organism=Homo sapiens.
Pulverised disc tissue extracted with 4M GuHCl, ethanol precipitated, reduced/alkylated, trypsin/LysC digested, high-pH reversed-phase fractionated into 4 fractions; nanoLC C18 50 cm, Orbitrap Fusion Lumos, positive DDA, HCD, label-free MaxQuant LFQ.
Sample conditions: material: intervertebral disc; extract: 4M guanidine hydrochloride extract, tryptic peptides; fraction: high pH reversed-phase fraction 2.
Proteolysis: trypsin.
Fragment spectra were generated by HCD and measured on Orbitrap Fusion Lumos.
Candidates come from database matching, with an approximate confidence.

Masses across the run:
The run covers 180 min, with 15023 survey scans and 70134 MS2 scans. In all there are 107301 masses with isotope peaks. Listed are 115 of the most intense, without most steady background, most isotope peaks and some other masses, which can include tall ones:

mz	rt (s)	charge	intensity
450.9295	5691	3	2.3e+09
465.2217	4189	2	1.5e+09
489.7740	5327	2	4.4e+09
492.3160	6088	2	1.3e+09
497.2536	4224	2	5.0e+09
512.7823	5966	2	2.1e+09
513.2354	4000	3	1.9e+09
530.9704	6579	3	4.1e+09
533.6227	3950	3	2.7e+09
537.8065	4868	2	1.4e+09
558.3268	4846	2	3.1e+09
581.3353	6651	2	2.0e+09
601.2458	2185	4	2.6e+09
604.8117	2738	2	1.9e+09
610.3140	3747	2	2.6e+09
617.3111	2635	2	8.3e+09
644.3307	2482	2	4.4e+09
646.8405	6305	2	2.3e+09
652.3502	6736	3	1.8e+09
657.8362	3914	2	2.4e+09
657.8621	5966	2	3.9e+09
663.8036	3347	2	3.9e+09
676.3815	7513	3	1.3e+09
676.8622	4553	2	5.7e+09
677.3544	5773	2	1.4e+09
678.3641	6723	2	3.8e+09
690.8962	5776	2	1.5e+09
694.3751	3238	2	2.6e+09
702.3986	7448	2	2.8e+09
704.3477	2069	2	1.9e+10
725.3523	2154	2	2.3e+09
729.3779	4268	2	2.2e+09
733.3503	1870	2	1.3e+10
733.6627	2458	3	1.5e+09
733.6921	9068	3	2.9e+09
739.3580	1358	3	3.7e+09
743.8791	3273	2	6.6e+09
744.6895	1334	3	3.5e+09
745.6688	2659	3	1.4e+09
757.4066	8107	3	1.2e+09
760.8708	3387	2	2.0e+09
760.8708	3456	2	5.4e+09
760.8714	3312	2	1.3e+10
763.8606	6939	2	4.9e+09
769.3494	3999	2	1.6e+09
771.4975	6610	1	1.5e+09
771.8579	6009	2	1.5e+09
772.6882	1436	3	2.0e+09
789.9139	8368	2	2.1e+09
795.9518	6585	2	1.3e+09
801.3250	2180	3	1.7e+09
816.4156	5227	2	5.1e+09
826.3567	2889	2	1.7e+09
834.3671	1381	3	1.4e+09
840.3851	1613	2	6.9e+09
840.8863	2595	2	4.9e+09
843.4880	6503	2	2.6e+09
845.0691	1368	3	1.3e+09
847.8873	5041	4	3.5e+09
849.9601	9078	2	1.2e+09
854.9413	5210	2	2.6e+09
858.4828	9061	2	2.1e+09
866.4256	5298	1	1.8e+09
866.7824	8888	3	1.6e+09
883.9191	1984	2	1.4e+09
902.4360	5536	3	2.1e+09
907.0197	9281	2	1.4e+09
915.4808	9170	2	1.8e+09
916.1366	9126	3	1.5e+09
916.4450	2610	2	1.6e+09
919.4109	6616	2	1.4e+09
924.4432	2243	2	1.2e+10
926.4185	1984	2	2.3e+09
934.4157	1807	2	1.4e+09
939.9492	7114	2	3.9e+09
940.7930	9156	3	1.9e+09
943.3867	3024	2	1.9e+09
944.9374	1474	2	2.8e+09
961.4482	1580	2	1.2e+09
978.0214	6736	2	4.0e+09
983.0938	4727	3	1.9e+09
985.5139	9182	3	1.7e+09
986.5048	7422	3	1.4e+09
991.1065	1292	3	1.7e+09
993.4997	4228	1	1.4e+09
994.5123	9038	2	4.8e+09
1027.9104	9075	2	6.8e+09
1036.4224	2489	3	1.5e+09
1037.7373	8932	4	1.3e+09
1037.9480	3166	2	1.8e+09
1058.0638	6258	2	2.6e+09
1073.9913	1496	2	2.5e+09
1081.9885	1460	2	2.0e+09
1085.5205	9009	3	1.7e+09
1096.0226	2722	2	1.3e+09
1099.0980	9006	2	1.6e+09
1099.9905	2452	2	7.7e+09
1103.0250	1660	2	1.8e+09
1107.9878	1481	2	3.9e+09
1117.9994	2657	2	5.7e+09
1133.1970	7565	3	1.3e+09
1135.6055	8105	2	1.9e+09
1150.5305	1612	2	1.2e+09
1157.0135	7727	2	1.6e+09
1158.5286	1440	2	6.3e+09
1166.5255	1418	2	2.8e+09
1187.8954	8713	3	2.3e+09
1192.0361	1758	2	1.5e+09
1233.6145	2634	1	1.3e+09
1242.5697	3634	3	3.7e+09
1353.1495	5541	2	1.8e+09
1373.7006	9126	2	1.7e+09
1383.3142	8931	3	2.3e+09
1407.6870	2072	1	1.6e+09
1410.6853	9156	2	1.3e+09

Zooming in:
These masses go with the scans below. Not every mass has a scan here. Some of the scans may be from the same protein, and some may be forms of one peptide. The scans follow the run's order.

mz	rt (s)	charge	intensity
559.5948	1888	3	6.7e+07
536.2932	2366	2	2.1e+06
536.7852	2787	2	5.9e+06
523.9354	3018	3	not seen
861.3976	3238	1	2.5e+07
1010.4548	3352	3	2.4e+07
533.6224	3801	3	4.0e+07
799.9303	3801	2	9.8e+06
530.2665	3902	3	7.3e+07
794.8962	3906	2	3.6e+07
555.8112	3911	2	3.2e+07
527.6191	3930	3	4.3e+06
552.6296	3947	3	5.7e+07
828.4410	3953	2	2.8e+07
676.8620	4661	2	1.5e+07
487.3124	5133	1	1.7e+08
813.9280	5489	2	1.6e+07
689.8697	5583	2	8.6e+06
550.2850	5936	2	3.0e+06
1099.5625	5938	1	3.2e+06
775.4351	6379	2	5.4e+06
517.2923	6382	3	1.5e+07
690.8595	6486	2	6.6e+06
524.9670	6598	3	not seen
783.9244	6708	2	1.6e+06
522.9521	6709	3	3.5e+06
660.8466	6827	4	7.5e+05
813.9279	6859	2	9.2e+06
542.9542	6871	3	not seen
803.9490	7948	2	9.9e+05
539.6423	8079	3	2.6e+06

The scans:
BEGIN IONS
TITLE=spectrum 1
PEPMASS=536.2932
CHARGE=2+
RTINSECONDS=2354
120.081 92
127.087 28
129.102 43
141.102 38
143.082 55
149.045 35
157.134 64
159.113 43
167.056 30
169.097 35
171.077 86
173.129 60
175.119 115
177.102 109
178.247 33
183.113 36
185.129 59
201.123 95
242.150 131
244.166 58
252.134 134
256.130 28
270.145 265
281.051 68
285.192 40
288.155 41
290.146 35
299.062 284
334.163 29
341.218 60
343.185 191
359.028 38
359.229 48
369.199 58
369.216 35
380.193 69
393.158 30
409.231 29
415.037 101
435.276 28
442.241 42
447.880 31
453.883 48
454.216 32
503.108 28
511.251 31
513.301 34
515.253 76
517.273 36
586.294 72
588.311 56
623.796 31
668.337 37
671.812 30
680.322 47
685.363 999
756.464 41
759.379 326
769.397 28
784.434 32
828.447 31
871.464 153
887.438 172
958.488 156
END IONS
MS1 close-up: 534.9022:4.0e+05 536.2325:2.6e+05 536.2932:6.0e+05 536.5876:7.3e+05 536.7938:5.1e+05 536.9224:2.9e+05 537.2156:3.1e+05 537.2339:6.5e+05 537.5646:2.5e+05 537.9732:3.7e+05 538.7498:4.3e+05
Candidate: ISSVPAINN[+0.9840]R
Certainty: 95%
Next best: none found
Assigned peaks: 141.10 int PA-CO, 157.13 int AI-CO, 169.10 int PA, 173.13 a2, 175.12 y1, 183.11 b2-H2O, 185.13 int AI, 201.12 b2, 270.15 b3-H2O, 288.16 b3, 290.15 y2, 343.19 y6(2+), 369.22 b4-H2O, 511.25 int PAINN[+0.9840], 517.27 y4, 588.31 y5, 668.34 y6-NH3, 685.36 y6, 784.43 y7, 871.46 y8, 958.49 y9

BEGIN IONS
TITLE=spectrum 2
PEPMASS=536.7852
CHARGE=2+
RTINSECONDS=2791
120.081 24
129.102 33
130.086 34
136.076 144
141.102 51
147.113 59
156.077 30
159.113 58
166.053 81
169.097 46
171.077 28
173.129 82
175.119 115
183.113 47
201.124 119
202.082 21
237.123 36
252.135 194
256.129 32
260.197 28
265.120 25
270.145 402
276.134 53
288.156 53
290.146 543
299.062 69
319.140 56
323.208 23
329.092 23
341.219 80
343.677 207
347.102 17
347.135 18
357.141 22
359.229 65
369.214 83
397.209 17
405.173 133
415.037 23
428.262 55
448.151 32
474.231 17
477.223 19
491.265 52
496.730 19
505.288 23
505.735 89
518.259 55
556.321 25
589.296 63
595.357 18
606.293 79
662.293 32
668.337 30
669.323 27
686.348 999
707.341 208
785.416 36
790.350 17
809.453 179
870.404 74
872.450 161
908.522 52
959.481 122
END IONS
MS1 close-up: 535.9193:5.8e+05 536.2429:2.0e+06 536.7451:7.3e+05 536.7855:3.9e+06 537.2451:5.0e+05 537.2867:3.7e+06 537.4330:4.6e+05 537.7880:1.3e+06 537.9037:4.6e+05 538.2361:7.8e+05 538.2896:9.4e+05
Against scan 1, this peptide measures about 0.98 Da heavier. The peaks in common include that scan's b2, b3, y1 and y2. Shifted by that mass, divided by the ion's charge: that scan's y4 to 518.26, y5 to 589.30, y6 to 686.35, y6(2+) to 343.68, y7 to 785.42.
Candidate: ISSVPAIN[+0.9840]N[+0.9840]R
Certainty: 99%
Next best: none found
Assigned peaks: 141.10 int PA-CO, 169.10 int PA, 173.13 a2, 175.12 y1, 183.11 b2-H2O, 201.12 b2, 270.15 b3-H2O, 288.16 b3, 290.15 y2, 343.68 y6(2+), 369.21 b4-H2O, 397.21 int PAIN[+0.9840], 405.17 y3, 518.26 y4, 589.30 y5, 669.32 y6-NH3, 686.35 y6, 785.42 y7, 872.45 y8, 959.48 y9

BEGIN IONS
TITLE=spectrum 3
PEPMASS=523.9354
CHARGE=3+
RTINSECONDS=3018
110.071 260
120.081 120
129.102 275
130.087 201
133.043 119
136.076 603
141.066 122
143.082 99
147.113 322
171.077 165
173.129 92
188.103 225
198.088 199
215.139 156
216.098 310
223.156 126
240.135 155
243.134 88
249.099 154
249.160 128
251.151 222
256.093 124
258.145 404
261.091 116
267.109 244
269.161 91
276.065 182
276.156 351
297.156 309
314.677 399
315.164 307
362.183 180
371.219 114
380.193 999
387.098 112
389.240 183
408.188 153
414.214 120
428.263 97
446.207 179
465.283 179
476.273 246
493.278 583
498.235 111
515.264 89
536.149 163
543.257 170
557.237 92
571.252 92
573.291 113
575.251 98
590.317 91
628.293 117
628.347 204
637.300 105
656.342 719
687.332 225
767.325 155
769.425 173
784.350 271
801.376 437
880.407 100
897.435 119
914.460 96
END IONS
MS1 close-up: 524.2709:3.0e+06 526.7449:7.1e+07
Candidate: LEHLYLNN[-17.0265]NSIEK
Certainty: 55%
Next best: LEHLYLN[-17.0265]NNSIEK (15%); LEHLYLNNN[-17.0265]SIEK (5%)
Positional isomers that this scan does not fully resolve.
Assigned peaks (top candidate): 110.07 immonium H, 129.10 y1-H2O, 130.09 y1-NH3, 136.08 immonium Y, 147.11 y1, 215.14 a2, 223.16 int HL-CO, 243.13 b2, 249.10 int EH-H2O, 251.15 int HL, 258.15 y2-H2O, 267.11 int EH, 276.16 y2, 297.16 int NSI-H2O, 315.16 int NSI, 362.18 b3-H2O, 380.19 b3, 389.24 y3, 414.21 int HLY, 465.28 a4, 476.27 y4, 493.28 b4, 543.26 int EHLY, 573.29 y5-NH3, 590.32 y5, 628.35 a5, 656.34 b5, 687.33 y6, 769.43 b6, 784.35 y7-NH3, 801.38 y7, 897.44 y8-NH3, 914.46 y8

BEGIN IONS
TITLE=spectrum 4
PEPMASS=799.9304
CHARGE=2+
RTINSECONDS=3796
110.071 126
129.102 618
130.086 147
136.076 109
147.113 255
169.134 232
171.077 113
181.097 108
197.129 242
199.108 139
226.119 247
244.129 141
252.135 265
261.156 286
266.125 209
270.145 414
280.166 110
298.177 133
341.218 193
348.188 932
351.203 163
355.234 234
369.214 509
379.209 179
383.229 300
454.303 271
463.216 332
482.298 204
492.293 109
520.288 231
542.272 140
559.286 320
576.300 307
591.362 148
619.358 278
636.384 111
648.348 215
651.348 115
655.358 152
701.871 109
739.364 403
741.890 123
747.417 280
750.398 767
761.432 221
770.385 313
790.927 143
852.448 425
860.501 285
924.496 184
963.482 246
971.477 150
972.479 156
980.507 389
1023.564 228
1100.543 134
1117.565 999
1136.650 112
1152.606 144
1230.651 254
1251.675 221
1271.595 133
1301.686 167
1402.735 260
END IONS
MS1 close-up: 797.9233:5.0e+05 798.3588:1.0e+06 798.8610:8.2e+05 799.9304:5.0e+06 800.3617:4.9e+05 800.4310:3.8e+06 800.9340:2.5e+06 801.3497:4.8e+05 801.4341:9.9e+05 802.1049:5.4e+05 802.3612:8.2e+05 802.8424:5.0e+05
Candidate: VPTAIHQLYLDSNK
Certainty: 99%
Next best: none found
Assigned peaks: 110.07 immonium H, 129.10 y1-H2O, 130.09 y1-NH3, 136.08 immonium Y, 147.11 y1, 169.13 a2, 181.10 int PT-H2O, 197.13 b2, 199.11 int PT, 244.13 y2-NH3, 252.14 int PTA-H2O, 261.16 y2, 266.13 int HQ, 270.15 int PTA, 280.17 b3-H2O, 298.18 b3, 341.22 a4, 348.19 y3, 351.20 b4-H2O, 369.21 b4, 379.21 int IHQ, 383.23 int PTAI, 454.30 a5, 463.22 y4, 482.30 b5, 492.29 int IHQL, 520.29 int PTAIH, 542.27 int HQLY, 559.29 y9(2+), 576.30 y5, 591.36 a6, 619.36 b6, 648.35 int PTAIHQ, 651.35 y11(2+), 701.87 y12(2+), 739.36 y6, 741.89 y13-NH3(2+), 747.42 b7, 750.40 y13(2+), 790.93 precursor-H2O(2+), 852.45 y7, 860.50 b8, 963.48 y8-NH3, 980.51 y8, 1023.56 b9, 1100.54 y9-NH3, 1117.57 y9, 1136.65 b10, 1230.65 y10, 1251.68 b11, 1301.69 y11, 1402.74 y12

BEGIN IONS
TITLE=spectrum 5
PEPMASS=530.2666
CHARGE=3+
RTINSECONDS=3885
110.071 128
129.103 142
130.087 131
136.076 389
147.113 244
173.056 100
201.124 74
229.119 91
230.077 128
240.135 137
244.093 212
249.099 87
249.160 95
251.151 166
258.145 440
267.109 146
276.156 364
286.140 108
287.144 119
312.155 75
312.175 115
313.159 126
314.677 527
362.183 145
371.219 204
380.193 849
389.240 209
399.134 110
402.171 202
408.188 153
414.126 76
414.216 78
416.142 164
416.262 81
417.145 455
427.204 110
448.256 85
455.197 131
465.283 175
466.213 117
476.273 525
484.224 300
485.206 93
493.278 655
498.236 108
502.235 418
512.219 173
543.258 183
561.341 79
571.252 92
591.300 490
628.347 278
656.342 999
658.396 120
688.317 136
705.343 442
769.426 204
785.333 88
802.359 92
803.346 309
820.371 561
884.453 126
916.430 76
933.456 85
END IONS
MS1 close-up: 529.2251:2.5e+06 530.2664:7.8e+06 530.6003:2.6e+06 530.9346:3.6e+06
Candidate: LEHLYLN[+0.9840]NN[+0.9840]SIEK
Certainty: 98%
Next best: none found
Assigned peaks: 110.07 immonium H, 129.10 y1-H2O, 130.09 y1-NH3, 136.08 immonium Y, 147.11 y1, 201.12 int SI, 229.12 int LN[+0.9840], 230.08 int N[+0.9840]N, 249.10 int EH-H2O, 251.15 int HL, 258.15 y2-H2O, 267.11 int EH, 276.16 y2, 362.18 b3-H2O, 380.19 b3, 389.24 y3, 402.17 y7-NH3(2+), 414.22 int HLY, 465.28 a4, 476.27 y4, 493.28 b4, 543.26 int EHLY, 591.30 y5, 628.35 a5, 656.34 b5, 688.32 y6-NH3, 705.34 y6, 769.43 b6, 802.36 y7-H2O, 803.35 y7-NH3, 820.37 y7, 884.45 b7, 916.43 y8-NH3, 933.46 y8

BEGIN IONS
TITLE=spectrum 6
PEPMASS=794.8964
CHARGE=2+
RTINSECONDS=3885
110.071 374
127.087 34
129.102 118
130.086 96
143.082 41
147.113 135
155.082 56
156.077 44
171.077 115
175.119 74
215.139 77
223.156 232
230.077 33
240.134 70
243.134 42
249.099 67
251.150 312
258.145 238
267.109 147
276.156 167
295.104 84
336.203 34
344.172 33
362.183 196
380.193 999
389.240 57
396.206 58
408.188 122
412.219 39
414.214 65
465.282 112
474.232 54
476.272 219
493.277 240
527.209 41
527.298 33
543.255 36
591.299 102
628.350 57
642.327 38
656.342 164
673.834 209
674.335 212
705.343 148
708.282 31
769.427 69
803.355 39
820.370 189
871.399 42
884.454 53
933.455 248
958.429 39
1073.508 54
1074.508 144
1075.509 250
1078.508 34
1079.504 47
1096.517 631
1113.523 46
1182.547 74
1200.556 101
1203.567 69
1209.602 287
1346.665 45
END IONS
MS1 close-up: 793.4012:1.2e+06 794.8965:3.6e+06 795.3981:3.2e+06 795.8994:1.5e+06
Same neutral mass as scan 5, in a different charge state and at about the same time. Recurring here: that scan's y1, y2, y3, y4, y5, y6, y7 and y8.
Candidate: LEHLYLN[+0.9840]NN[+0.9840]SIEK
Certainty: 98%
Next best: none found
Assigned peaks: 110.07 immonium H, 129.10 y1-H2O, 130.09 y1-NH3, 147.11 y1, 215.14 a2, 223.16 int HL-CO, 230.08 int N[+0.9840]N, 243.13 b2, 249.10 int EH-H2O, 251.15 int HL, 258.15 y2-H2O, 267.11 int EH, 276.16 y2, 344.17 y6-H2O(2+), 362.18 b3-H2O, 380.19 b3, 389.24 y3, 414.21 int HLY, 465.28 a4, 476.27 y4, 493.28 b4, 527.30 int HLYL, 543.26 int EHLY, 591.30 y5, 628.35 a5, 656.34 b5, 673.83 y11(2+), 674.34 y11(2+)+i, 705.34 y6, 769.43 b6, 820.37 y7, 884.45 b7, 933.46 y8, 1078.51 y9-H2O, 1096.52 y9, 1113.52 b9, 1182.55 b10-H2O, 1200.56 b10, 1209.60 y10, 1346.67 y11

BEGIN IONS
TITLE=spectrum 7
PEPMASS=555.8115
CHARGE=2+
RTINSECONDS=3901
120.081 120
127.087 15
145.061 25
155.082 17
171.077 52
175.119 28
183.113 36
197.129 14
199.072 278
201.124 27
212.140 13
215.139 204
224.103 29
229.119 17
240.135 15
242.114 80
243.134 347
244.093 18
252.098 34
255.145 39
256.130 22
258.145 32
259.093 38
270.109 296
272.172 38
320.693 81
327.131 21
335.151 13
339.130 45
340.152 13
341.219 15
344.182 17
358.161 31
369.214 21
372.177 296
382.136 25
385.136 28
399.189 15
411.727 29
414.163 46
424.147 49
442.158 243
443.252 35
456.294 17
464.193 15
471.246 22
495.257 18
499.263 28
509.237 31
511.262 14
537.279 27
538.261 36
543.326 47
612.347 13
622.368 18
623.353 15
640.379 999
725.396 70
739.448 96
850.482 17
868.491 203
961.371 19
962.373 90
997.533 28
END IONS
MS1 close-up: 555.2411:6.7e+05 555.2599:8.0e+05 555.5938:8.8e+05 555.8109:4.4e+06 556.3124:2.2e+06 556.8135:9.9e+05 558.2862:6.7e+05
Candidate: LEEVPSALPR
Certainty: 99%
Next best: none found
Assigned peaks: 175.12 y1, 197.13 int VP, 201.12 int EV-CO, 215.14 a2, 229.12 int EV, 243.13 b2, 255.15 y2-NH3, 256.13 int PSA, 259.09 int EE, 272.17 y2, 320.69 y6(2+), 340.15 int EEV-H2O, 344.18 a3, 358.16 int EEV, 369.21 int PSAL, 372.18 b3, 443.25 a4, 456.29 y4, 471.25 b4, 543.33 y5, 622.37 y6-H2O, 623.35 y6-NH3, 640.38 y6, 739.45 y7, 850.48 y8-H2O, 868.49 y8, 997.53 y9

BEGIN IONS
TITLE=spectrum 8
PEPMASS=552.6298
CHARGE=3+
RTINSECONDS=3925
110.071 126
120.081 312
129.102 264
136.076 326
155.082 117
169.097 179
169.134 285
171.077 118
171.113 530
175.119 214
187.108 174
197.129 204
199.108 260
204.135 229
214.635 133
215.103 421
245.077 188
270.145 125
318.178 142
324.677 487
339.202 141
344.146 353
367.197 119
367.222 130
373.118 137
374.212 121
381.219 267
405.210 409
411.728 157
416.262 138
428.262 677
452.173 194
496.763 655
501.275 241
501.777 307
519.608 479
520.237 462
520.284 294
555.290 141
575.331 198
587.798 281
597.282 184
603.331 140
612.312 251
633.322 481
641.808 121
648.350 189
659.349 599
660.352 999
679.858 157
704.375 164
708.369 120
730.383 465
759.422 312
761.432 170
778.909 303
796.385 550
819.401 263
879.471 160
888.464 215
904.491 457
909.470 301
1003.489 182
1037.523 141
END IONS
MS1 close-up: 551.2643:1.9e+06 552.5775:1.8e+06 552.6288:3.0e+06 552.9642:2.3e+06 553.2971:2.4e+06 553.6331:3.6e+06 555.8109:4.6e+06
Candidate: not identified

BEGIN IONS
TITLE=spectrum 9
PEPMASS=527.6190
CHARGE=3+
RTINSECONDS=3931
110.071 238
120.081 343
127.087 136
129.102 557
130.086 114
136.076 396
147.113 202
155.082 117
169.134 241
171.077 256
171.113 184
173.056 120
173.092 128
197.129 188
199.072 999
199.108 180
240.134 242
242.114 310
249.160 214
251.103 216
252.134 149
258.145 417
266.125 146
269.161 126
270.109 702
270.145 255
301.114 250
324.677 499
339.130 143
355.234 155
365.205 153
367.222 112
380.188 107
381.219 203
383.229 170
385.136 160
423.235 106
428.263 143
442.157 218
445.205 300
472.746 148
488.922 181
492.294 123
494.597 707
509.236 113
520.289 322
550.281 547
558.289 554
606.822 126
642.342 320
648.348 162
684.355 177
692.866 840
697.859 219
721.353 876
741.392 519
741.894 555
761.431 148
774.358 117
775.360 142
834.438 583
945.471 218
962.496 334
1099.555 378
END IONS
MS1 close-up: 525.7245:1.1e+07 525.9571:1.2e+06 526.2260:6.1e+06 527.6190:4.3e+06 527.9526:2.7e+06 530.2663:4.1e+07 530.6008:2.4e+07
Candidate: VPTAIHQLYLD[-18.0106]SNK
Certainty: 45%
Next best: VPTAIHQLYLDS[-18.0106]NK (40%)
Positional isomers that this scan does not fully resolve.
Assigned peaks (top candidate): 110.07 immonium H, 129.10 y1-H2O, 130.09 y1-NH3, 136.08 immonium Y, 147.11 y1, 155.08 int TA-H2O, 169.13 a2, 171.11 int PT-CO, 173.09 int TA, 197.13 b2, 199.11 int PT, 252.13 int PTA-H2O, 266.13 int HQ, 270.15 int PTA, 365.21 b7-H2O(2+), 383.23 int PTAI, 423.24 int TAIH, 445.21 y4, 472.75 y8-H2O(2+), 492.29 int IHQL, 494.60 y13(3+), 520.29 int PTAIH, 550.28 y9(2+), 558.29 y5, 606.82 y10(2+), 642.34 y11(2+), 648.35 int PTAIHQ, 684.36 y12-NH3(2+), 692.87 y12(2+), 721.35 y6, 741.39 y13(2+), 741.89 y13(2+)+i, 834.44 y7, 945.47 y8-NH3, 962.50 y8, 1099.56 y9

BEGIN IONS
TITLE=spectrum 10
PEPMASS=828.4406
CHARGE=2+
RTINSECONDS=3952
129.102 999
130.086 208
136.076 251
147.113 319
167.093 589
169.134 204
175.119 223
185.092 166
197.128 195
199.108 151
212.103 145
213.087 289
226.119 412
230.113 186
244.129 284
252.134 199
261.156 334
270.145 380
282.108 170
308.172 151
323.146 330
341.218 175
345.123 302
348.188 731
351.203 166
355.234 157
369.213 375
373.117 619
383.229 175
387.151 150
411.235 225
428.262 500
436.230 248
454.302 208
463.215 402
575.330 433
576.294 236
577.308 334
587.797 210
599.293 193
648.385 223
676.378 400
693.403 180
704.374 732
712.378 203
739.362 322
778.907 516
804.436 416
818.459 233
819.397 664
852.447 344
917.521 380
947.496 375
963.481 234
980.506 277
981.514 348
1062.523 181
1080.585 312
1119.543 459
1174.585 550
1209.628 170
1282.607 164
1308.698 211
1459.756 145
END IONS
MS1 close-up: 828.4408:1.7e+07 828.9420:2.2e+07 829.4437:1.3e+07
Relative to scan 4, the neutral mass is about 57.02 Da heavier. The peaks in common include that scan's y1, y2, y3, y4, y5, y6, y7 and y8. Moved by the same mass: scan 4's b6 to 676.38, b7 to 804.44, b8 to 917.52, b9 to 1080.59, b11 to 1308.70.
Candidate: VPTAIH[+57.0215]QLYLDSNK
Certainty: 90%
Next best: none found
Assigned peaks: 129.10 y1-H2O, 130.09 y1-NH3, 136.08 immonium Y, 147.11 y1, 169.13 a2, 197.13 b2, 244.13 y2-NH3, 252.13 int PTA-H2O, 261.16 y2, 270.15 int PTA, 341.22 a4, 348.19 y3, 351.20 b4-H2O, 369.21 b4, 383.23 int PTAI, 436.23 int IH[+57.0215]Q, 463.22 y4, 576.29 y5, 577.31 int PTAIH[+57.0215], 587.80 y9(2+), 599.29 int H[+57.0215]QLY, 648.39 a6, 676.38 b6, 739.36 y6, 778.91 y13(2+), 804.44 b7, 852.45 y7, 917.52 b8, 963.48 y8-NH3, 980.51 y8, 1080.59 b9, 1174.59 y9, 1308.70 b11, 1459.76 y12

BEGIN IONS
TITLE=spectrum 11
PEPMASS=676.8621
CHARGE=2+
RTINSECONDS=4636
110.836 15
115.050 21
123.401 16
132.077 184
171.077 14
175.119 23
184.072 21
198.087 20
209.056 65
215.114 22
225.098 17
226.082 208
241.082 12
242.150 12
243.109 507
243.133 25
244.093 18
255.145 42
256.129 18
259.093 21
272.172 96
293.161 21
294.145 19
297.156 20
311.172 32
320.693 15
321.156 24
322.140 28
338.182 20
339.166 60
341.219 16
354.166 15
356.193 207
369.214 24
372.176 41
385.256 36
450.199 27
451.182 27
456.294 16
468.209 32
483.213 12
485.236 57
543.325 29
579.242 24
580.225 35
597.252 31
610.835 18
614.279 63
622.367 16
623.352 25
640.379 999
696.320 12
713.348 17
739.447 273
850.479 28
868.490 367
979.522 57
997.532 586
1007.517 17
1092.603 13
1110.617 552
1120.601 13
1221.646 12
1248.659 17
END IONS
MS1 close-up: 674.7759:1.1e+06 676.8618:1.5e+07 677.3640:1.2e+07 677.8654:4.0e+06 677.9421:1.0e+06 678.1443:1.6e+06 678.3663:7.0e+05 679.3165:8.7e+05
Relative to scan 7, the neutral mass is about 242.10 Da heavier. Recurring here: scan 7's y2, y4, y5, y6, y6(2+), y7, y8 and y9. Shifted by that mass: scan 7's b2 to 485.24 (b4 here), b3 to 614.28 (b5 here), b4 to 713.35 (b6 here).
Candidate: NQLEEVPSALPR
Certainty: 99%
Next best: none found
Assigned peaks: 175.12 y1, 215.11 a2, 225.10 b2-H2O, 226.08 b2-NH3, 241.08 int EE-H2O, 242.15 int QL, 243.11 b2, 243.13 int LE, 255.15 y2-NH3, 256.13 int PSA, 259.09 int EE, 272.17 y2, 320.69 y6(2+), 338.18 b3-H2O, 339.17 b3-NH3, 354.17 int LEE-H2O, 356.19 b3, 369.21 int PSAL, 372.18 int LEE, 385.26 y3, 456.29 y4, 468.21 b4-NH3, 485.24 b4, 543.33 y5, 597.25 b5-NH3, 610.84 y11-H2O(2+), 614.28 b5, 622.37 y6-H2O, 623.35 y6-NH3, 640.38 y6, 696.32 b6-NH3, 713.35 b6, 739.45 y7, 850.48 y8-H2O, 868.49 y8, 979.52 y9-H2O, 997.53 y9, 1092.60 y10-H2O, 1110.62 y10, 1221.65 y11-NH3

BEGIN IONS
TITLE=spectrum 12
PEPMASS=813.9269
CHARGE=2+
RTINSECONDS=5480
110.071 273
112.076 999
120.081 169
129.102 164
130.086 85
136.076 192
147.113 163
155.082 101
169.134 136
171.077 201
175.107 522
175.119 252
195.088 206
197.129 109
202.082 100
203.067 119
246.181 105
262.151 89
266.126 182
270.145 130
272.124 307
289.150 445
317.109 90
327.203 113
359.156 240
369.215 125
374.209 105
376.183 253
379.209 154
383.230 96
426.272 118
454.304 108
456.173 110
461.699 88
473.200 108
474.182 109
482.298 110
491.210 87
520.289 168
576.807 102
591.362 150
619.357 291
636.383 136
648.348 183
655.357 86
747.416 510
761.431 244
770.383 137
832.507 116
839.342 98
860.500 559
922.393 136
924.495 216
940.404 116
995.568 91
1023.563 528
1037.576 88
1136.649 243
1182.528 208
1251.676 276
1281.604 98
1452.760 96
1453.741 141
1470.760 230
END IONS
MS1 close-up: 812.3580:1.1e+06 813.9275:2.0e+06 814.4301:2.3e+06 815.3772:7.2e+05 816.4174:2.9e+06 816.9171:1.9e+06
Candidate: unknown

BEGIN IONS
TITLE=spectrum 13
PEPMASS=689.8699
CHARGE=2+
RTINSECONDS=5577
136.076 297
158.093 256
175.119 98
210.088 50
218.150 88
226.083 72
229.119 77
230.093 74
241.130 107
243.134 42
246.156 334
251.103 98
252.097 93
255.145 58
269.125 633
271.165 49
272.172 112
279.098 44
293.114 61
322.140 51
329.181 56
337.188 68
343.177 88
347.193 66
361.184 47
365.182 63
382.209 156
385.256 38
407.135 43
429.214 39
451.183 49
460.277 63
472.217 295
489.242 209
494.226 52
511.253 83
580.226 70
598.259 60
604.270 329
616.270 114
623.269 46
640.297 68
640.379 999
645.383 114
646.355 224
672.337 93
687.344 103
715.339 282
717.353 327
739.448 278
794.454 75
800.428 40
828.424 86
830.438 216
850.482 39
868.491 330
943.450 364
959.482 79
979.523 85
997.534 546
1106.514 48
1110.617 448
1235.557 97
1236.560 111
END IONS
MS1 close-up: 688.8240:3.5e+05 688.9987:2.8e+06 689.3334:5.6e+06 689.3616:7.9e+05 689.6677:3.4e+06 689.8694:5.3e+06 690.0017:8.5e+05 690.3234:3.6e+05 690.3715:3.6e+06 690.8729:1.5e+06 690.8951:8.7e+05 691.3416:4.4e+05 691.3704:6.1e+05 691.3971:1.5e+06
Against scan 11, this peptide measures about 26.02 Da heavier. Shared peaks include scan 11's y1, y2, y3, y6, y7, y8, y9 and y10. Shifted by that mass: scan 11's b2 to 269.13, b3 to 382.21, b4 to 511.25, b5 to 640.30.
Candidate: [+26.0157]-NQLEEVPSALPR
Certainty: 60%
Next best: none found
Assigned peaks: 158.09 y1-NH3, 175.12 y1, 229.12 int EV, 241.13 a2, 243.13 int LE, 252.10 b2-NH3, 255.15 y2-NH3, 269.13 b2, 272.17 y2, 365.18 b3-NH3, 382.21 b3, 385.26 y3, 494.23 b4-NH3, 511.25 b4, 623.27 b5-NH3, 640.30 b5, 640.38 y6, 739.45 y7, 850.48 y8-H2O, 868.49 y8, 979.52 y9-H2O, 997.53 y9, 1110.62 y10

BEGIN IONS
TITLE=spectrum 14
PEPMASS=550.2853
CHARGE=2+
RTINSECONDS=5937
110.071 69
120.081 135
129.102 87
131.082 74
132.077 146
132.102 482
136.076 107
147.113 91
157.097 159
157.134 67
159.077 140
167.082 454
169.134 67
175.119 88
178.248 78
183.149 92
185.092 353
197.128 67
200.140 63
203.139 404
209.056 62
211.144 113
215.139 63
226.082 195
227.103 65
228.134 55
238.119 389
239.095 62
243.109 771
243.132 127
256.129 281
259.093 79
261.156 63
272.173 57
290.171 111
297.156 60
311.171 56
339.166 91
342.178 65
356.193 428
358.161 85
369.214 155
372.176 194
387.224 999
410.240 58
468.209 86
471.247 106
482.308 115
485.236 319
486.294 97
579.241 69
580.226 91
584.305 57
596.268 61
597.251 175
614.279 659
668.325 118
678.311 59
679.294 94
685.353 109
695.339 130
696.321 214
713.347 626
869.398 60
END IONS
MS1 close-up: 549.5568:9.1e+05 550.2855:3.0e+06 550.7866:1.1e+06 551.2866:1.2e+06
Relative to scan 11, the neutral mass is about 253.15 Da lighter. Recurring here: scan 11's b2, b3, b4, b5 and b6. Shifted by that mass: scan 11's y3 to 132.10 (y1 here), y4 to 203.14 (y2 here), y5 to 290.17 (y3 here), y6 to 387.22 (y4 here), y7 to 486.29 (y5 here).
Candidate: NQLEEVPSAL
Certainty: 99%
Next best: none found
Assigned peaks: 131.08 int SA-CO, 132.10 y1, 157.10 int PS-CO, 159.08 int SA, 167.08 int PS-H2O, 169.13 int VP-CO, 185.09 int PS, 197.13 int VP, 203.14 y2, 215.14 int LE-CO, 226.08 b2-NH3, 238.12 int PSA-H2O, 243.11 b2, 243.13 int LE, 256.13 int PSA, 259.09 int EE, 290.17 y3, 339.17 b3-NH3, 356.19 b3, 358.16 int EEV, 369.21 y4-H2O, 372.18 int LEE, 387.22 y4, 468.21 b4-NH3, 471.25 int LEEV, 485.24 b4, 486.29 y5, 596.27 b5-H2O, 597.25 b5-NH3, 614.28 b5, 685.35 a6, 695.34 b6-H2O, 696.32 b6-NH3, 713.35 b6

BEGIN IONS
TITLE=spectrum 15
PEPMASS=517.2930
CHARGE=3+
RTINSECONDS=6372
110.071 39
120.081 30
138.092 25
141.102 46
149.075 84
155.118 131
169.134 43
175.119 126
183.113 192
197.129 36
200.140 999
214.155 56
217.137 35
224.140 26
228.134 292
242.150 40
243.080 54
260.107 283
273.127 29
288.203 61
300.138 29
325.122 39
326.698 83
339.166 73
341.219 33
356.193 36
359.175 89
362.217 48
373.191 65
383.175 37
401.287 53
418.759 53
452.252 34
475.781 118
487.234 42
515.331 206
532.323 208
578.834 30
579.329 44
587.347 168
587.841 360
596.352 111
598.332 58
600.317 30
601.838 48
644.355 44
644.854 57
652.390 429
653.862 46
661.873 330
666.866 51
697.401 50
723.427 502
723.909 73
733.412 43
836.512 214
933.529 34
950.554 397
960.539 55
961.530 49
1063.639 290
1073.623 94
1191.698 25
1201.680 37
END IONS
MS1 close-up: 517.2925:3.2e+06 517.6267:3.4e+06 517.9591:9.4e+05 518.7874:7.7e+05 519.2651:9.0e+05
Candidate: NLMQLNLAHNILR
Certainty: 99%
Next best: none found
Assigned peaks: 110.07 immonium H, 175.12 y1, 200.14 a2, 214.16 int QL-CO, 228.13 b2, 242.15 int QL, 260.11 int MQ, 288.20 y2, 326.70 y5(2+), 341.22 int LNL, 356.19 int QLN, 359.18 b3, 362.22 y6(2+), 373.19 int LMQ, 401.29 y3, 418.76 y7(2+), 475.78 y8(2+), 487.23 b4, 515.33 y4, 532.32 y9(2+), 587.84 y10-NH3(2+), 596.35 y10(2+), 600.32 b5, 652.39 y5, 661.87 y11(2+), 723.43 y6, 836.51 y7, 933.53 y8-NH3, 950.55 y8, 1063.64 y9, 1191.70 y10

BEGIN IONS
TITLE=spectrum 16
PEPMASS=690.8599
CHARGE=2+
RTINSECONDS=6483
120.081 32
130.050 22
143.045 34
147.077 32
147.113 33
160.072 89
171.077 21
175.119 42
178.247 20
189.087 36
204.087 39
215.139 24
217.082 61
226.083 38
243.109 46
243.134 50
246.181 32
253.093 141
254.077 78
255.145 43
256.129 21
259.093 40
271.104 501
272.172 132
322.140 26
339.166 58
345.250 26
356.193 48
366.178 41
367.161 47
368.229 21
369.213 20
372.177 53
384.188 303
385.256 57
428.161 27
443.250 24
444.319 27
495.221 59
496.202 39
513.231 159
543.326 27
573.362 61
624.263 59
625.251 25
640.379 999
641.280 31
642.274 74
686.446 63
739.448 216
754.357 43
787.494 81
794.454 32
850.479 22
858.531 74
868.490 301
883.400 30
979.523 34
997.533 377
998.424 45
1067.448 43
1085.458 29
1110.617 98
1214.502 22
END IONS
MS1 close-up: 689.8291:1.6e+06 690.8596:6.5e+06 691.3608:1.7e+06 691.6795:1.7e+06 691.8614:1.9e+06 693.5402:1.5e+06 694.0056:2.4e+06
Compared with scan 11, this peptide measures about 28.00 Da heavier. Recurring here: that scan's y2, y3, y5, y6, y7, y8, y9 and y10. Shifted by that mass: scan 11's b2 to 271.10, b3 to 384.19, b4 to 513.23, b5 to 642.27.
Candidate: [+27.9949]-NQLEEVPSALPR
Certainty: 55%
Next best: none found
Assigned peaks: 143.05 b1, 175.12 y1, 215.14 int LE-CO, 243.11 a2, 243.13 int LE, 253.09 b2-H2O, 254.08 b2-NH3, 255.15 y2-NH3, 256.13 int PSA, 259.09 int EE, 271.10 b2, 272.17 y2, 356.19 a3, 366.18 b3-H2O, 367.16 b3-NH3, 368.23 y3-NH3, 369.21 int PSAL, 372.18 int LEE, 384.19 b3, 385.26 y3, 495.22 b4-H2O, 496.20 b4-NH3, 513.23 b4, 543.33 y5, 624.26 b5-H2O, 625.25 b5-NH3, 640.38 y6, 642.27 b5, 739.45 y7, 850.48 y8-H2O, 868.49 y8, 979.52 y9-H2O, 997.53 y9, 1110.62 y10

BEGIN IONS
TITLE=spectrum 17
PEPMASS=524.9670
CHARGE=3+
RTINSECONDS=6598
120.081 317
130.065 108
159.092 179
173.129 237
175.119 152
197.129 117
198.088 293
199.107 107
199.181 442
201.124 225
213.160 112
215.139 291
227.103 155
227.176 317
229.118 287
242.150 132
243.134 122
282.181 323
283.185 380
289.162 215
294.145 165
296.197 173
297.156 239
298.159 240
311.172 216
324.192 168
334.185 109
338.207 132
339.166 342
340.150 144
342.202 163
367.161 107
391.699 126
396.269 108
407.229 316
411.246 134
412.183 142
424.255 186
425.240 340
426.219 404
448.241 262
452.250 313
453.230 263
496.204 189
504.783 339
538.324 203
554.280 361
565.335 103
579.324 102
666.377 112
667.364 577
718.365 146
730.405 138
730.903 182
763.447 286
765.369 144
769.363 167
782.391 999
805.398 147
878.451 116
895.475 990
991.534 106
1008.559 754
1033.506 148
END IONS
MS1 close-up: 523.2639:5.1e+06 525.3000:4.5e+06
Candidate: LE[-18.0106]NLLLLDLQHNR
Certainty: 50%
Next best: none found
Assigned peaks: 175.12 y1, 197.13 a2, 199.18 int LL-CO, 201.12 int LD-CO, 227.18 int LL, 229.12 int LD, 242.15 int LQ, 289.16 y2, 311.17 a3, 334.19 y5(2+), 339.17 b3, 342.20 int LLD, 391.70 y6(2+), 424.26 a4, 426.22 y3, 448.24 y7(2+), 452.25 b4, 504.78 y8(2+), 554.28 y4, 565.34 b5, 666.38 y11-NH3(2+), 667.36 y5, 730.41 y12(2+), 730.90 y12(2+)+i, 765.37 y6-NH3, 782.39 y6, 878.45 y7-NH3, 895.48 y7, 991.53 y8-NH3, 1008.56 y8

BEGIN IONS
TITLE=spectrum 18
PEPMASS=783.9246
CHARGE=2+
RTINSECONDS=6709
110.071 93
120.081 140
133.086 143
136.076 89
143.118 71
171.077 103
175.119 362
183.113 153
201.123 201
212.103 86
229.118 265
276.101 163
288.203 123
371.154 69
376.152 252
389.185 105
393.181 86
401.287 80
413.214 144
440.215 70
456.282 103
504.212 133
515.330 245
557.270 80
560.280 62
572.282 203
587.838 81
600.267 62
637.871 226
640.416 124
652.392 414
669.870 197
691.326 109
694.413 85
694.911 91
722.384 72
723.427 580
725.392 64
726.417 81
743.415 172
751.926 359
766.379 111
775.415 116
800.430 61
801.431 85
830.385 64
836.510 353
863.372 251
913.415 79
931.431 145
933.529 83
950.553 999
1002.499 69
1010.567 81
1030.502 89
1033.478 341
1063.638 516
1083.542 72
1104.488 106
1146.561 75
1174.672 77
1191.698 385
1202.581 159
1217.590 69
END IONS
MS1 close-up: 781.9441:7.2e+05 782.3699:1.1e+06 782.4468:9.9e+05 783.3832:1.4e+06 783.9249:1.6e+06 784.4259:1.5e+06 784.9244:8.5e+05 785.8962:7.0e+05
Compared with scan 15, this peptide measures about 16.98 Da heavier. The peaks in common include scan 15's y3, y4, y5, y6, y7, y8, y9 and y10. Moved by the same mass: scan 15's b3 to 376.15, b4 to 504.21.
Candidate: N[+0.9840]LM[+15.9949]QLNLAHNILR
Certainty: 99%
Next best: none found
Assigned peaks: 110.07 immonium H, 175.12 y1, 201.12 a2, 229.12 b2, 276.10 int M[+15.9949]Q, 288.20 y2, 376.15 b3, 389.19 int LM[+15.9949]Q, 401.29 y3, 440.22 b4-CH4SO, 504.21 b4, 515.33 y4, 587.84 y10-NH3(2+), 600.27 b5-NH3, 637.87 y11-CH4SO(2+), 652.39 y5, 669.87 y11(2+), 694.41 y12-CH4SO(2+), 694.91 y12-CH4SO(2+)+i, 723.43 y6, 726.42 y12(2+), 751.93 precursor-CH4SO(2+), 775.42 precursor-NH3(2+), 836.51 y7, 933.53 y8-NH3, 950.55 y8, 1063.64 y9, 1174.67 y10-NH3, 1191.70 y10

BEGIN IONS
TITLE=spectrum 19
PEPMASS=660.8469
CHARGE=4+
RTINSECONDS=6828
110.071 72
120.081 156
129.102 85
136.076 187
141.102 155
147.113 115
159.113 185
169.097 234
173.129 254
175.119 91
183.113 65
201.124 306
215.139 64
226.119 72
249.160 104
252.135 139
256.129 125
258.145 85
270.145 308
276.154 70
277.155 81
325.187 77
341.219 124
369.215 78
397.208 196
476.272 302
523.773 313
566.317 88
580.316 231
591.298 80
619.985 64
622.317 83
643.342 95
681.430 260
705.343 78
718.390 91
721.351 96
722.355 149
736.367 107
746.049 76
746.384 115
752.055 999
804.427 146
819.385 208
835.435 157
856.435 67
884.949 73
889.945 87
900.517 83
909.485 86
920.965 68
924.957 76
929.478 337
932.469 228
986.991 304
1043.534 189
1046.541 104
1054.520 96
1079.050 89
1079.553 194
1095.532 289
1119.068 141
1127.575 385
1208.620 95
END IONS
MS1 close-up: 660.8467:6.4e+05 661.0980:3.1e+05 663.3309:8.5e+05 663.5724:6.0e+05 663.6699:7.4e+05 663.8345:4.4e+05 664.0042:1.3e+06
Against scan 6, this peptide measures about 1051.58 Da heavier. The peaks in common include scan 6's y1, y2, y4, y5 and y6.
Candidate: ISSVPAIN[+0.9840]NRLEHLYLNNN[+0.9840]SIEK
Certainty: 85%
Next best: ISSVPAINN[+0.9840]RLEHLYLNNN[+0.9840]SIEK (5%)
Positional isomers that this scan does not fully resolve.
Assigned peaks (top candidate): 110.07 immonium H, 129.10 y1-H2O, 136.08 immonium Y, 141.10 int PA-CO, 147.11 y1, 169.10 int PA, 173.13 a2, 183.11 b2-H2O, 201.12 b2, 249.16 int LY-CO, 258.15 y2-H2O, 270.15 b3-H2O, 276.15 y2, 277.16 int LY, 369.22 b4-H2O, 397.21 int PAIN[+0.9840], 476.27 y4, 591.30 y5, 619.99 y15(3+), 705.34 y6, 752.06 y19(3+), 819.39 y7, 920.97 y15-NH3(2+), 929.48 y15(2+), 932.47 y8, 986.99 y16(2+), 1043.53 y17(2+), 1079.05 y18(2+), 1079.55 y18(2+)+i, 1095.53 y9, 1119.07 y19-NH3(2+), 1127.58 y19(2+), 1208.62 y10

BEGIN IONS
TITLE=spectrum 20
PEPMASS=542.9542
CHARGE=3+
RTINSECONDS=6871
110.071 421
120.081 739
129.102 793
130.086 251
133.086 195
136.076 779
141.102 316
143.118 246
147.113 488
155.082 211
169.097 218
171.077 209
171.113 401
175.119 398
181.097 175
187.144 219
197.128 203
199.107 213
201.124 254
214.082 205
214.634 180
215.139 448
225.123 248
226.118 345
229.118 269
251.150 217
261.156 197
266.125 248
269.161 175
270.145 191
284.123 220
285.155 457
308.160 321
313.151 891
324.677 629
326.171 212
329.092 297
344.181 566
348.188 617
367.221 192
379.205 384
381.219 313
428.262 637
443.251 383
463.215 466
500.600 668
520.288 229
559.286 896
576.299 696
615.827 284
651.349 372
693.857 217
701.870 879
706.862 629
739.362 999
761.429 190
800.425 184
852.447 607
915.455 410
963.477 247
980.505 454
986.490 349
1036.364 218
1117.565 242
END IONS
Against scan 4, this peptide measures about 27.99 Da heavier. Recurring here: that scan's y5, y6, y7, y8, y9, y9(2+), y11(2+) and y12(2+). Shifted by that mass: scan 4's b2 to 225.12, b3 to 326.17.
Candidate: [+27.9949]-VPTAIHQLYLDSNK
Certainty: 80%
Next best: none found
Assigned peaks: 110.07 immonium H, 129.10 y1-H2O, 130.09 y1-NH3, 136.08 immonium Y, 147.11 y1, 171.11 int PT-CO, 181.10 int PT-H2O, 197.13 a2, 199.11 int PT, 201.12 int LD-CO, 225.12 b2, 229.12 int LD, 251.15 int IH, 261.16 y2, 266.13 int HQ, 270.15 int PTA, 308.16 b3-H2O, 326.17 b3, 348.19 y3, 463.22 y4, 500.60 y13(3+), 520.29 int PTAIH, 559.29 y9(2+), 576.30 y5, 615.83 y10(2+), 651.35 y11(2+), 701.87 y12(2+), 739.36 y6, 852.45 y7, 963.48 y8-NH3, 980.51 y8, 1117.57 y9

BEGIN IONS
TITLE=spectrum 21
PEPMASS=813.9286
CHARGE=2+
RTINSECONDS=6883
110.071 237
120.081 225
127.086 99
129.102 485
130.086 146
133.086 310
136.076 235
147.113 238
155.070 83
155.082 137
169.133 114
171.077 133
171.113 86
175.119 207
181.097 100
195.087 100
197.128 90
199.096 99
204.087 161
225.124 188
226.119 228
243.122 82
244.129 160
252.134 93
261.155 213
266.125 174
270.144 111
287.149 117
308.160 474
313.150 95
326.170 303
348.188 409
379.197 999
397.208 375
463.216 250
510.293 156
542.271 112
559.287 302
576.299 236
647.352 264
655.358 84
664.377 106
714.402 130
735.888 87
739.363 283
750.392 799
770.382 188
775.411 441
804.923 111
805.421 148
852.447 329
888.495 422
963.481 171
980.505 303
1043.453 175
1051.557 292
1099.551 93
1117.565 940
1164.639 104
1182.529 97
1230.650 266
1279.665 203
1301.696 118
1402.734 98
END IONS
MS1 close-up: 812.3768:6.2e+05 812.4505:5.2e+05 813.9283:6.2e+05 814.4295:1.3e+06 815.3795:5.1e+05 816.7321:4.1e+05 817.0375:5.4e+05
Relative to scan 4, the neutral mass is about 28.00 Da heavier. The peaks in common include scan 4's y7, y8, y9, y9(2+), y10, y11, y12 and y13(2+). Shifted by that mass: scan 4's b2 to 225.12, b3 to 326.17, b4 to 397.21, b5 to 510.29, b6 to 647.35.
Candidate: [+27.9949]-VPTAIHQLYLDSNK
Certainty: 90%
Next best: none found
Assigned peaks: 110.07 immonium H, 129.10 y1-H2O, 130.09 y1-NH3, 136.08 immonium Y, 147.11 y1, 197.13 a2, 225.12 b2, 244.13 y2-NH3, 252.13 int PTA-H2O, 261.16 y2, 266.13 int HQ, 270.14 int PTA, 308.16 b3-H2O, 326.17 b3, 348.19 y3, 379.20 b4-H2O, 397.21 b4, 463.22 y4, 510.29 b5, 542.27 int HQLY, 559.29 y9(2+), 576.30 y5, 647.35 b6, 739.36 y6, 750.39 y13(2+), 775.41 b7, 804.92 precursor-H2O(2+), 805.42 precursor-NH3(2+), 852.45 y7, 888.50 b8, 963.48 y8-NH3, 980.51 y8, 1051.56 b9, 1099.55 y9-H2O, 1117.57 y9, 1164.64 b10, 1230.65 y10, 1279.67 b11, 1301.70 y11, 1402.73 y12

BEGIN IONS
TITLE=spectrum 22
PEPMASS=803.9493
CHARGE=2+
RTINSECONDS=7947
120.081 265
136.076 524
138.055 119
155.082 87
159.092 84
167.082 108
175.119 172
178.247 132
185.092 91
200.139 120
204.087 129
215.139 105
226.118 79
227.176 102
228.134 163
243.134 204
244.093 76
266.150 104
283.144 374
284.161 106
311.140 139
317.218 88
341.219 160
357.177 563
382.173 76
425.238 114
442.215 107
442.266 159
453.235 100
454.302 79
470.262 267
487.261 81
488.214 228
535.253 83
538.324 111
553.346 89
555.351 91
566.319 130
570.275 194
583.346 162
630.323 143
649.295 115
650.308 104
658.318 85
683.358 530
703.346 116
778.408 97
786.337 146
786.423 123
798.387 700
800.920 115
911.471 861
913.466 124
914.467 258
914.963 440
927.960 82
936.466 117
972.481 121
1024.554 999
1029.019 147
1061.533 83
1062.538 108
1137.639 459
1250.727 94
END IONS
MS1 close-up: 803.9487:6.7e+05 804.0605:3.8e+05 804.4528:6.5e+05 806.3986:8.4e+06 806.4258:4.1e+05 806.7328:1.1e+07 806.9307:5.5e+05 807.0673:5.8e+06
Candidate: LENLLLLDLQH[+15.9949]NR
Certainty: 75%
Next best: none found
Assigned peaks: 175.12 y1, 200.14 int NL-CO, 215.14 a2, 227.18 int LL, 228.13 int NL, 243.13 b2, 244.09 int EN, 341.22 int NLL, 357.18 b3, 442.22 y3, 442.27 a4, 453.24 b4-NH3, 454.30 int NLLL, 470.26 b4, 555.35 a5, 566.32 b5-NH3, 570.28 y4, 583.35 b5, 683.36 y5, 798.39 y6, 911.47 y7, 1024.55 y8, 1137.64 y9, 1250.73 y10

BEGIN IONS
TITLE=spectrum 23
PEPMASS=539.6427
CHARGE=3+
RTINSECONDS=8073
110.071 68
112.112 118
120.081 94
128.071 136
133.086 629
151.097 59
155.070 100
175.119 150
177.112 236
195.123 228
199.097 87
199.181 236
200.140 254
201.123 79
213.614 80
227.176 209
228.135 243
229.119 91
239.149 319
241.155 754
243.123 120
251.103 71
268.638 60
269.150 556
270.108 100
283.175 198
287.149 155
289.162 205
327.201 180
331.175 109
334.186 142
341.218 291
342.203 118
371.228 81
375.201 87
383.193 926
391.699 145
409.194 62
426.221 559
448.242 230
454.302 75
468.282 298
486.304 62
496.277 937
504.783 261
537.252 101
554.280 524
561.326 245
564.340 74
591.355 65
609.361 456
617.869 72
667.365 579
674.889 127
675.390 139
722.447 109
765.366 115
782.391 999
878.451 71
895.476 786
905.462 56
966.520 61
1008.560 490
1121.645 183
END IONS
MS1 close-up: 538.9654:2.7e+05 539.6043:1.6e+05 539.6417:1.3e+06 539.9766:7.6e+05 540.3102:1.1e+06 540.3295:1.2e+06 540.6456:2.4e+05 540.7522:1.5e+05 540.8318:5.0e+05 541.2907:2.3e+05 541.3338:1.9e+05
Candidate: [+26.0157]-LENLLLLDLQHNR
Certainty: 85%
Next best: none found
Assigned peaks: 110.07 immonium H, 112.11 a1, 175.12 y1, 199.18 int LL-CO, 200.14 int NL-CO, 201.12 int LD-CO, 213.61 y3(2+), 227.18 int LL, 228.14 int NL, 229.12 int LD, 241.16 a2, 269.15 b2, 289.16 y2, 334.19 y5(2+), 341.22 int NLL, 342.20 int LLD, 383.19 b3, 391.70 y6(2+), 409.19 y3-NH3, 426.22 y3, 448.24 y7(2+), 454.30 int NLLL, 468.28 a4, 496.28 b4, 504.78 y8(2+), 537.25 y4-NH3, 554.28 y4, 561.33 y9(2+), 591.36 b5-H2O, 609.36 b5, 617.87 y10(2+), 667.37 y5, 674.89 y11(2+), 675.39 y11(2+)+i, 722.45 b6, 765.37 y6-NH3, 782.39 y6, 878.45 y7-NH3, 895.48 y7, 1008.56 y8, 1121.65 y9

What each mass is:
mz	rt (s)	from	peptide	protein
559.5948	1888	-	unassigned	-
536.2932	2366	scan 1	ISSVPAINN[+0.9840]R	PRELP
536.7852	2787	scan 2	ISSVPAIN[+0.9840]N[+0.9840]R	PRELP
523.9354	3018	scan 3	LEHLYLNN[-17.0265]NSIEK (uncertain)	PRELP, if the peptide is right
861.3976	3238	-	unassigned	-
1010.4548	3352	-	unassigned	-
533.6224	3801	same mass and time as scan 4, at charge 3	VPTAIHQLYLDSNK	PRELP
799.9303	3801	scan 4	VPTAIHQLYLDSNK	PRELP
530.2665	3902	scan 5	LEHLYLN[+0.9840]NN[+0.9840]SIEK	PRELP
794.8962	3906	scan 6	LEHLYLN[+0.9840]NN[+0.9840]SIEK	PRELP
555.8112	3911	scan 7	LEEVPSALPR	PRELP
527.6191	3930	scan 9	VPTAIHQLYLD[-18.0106]SNK (site uncertain)	PRELP
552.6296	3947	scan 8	unassigned	-
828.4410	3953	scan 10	VPTAIH[+57.0215]QLYLDSNK	PRELP
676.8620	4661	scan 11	NQLEEVPSALPR	PRELP
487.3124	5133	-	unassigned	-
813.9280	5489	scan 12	unassigned	-
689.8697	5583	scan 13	[+26.0157]-NQLEEVPSALPR (uncertain)	PRELP, if the peptide is right
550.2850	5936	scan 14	NQLEEVPSAL	PRELP
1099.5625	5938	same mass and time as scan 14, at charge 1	NQLEEVPSAL	PRELP
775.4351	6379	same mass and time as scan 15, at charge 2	NLMQLNLAHNILR	PRELP
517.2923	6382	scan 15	NLMQLNLAHNILR	PRELP
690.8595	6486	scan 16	[+27.9949]-NQLEEVPSALPR (uncertain)	PRELP, if the peptide is right
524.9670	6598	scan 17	LE[-18.0106]NLLLLDLQHNR (uncertain)	PRELP, if the peptide is right
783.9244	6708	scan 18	N[+0.9840]LM[+15.9949]QLNLAHNILR	PRELP
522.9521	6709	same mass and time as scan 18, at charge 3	N[+0.9840]LM[+15.9949]QLNLAHNILR	PRELP
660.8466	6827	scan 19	ISSVPAIN[+0.9840]NRLEHLYLNNN[+0.9840]SIEK (site uncertain)	PRELP
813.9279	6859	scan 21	[+27.9949]-VPTAIHQLYLDSNK	PRELP
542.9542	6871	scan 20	[+27.9949]-VPTAIHQLYLDSNK (uncertain)	PRELP, if the peptide is right
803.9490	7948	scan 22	LENLLLLDLQH[+15.9949]NR (uncertain)	PRELP, if the peptide is right
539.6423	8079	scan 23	[+26.0157]-LENLLLLDLQHNR	PRELP

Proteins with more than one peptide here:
- Scans 1, 2, 4, 5, 6, 7, 9, 10, 11, 14, 15, 18, 19, 21 and 23: 9 peptides of Prolargin (PRELP, P51888). These scans cover residues 160-171, 194-206, 222-234, 240-253 and 303-325 of its 382 residues. Scans 3, 13, 16, 17, 20 and 22 may belong here too.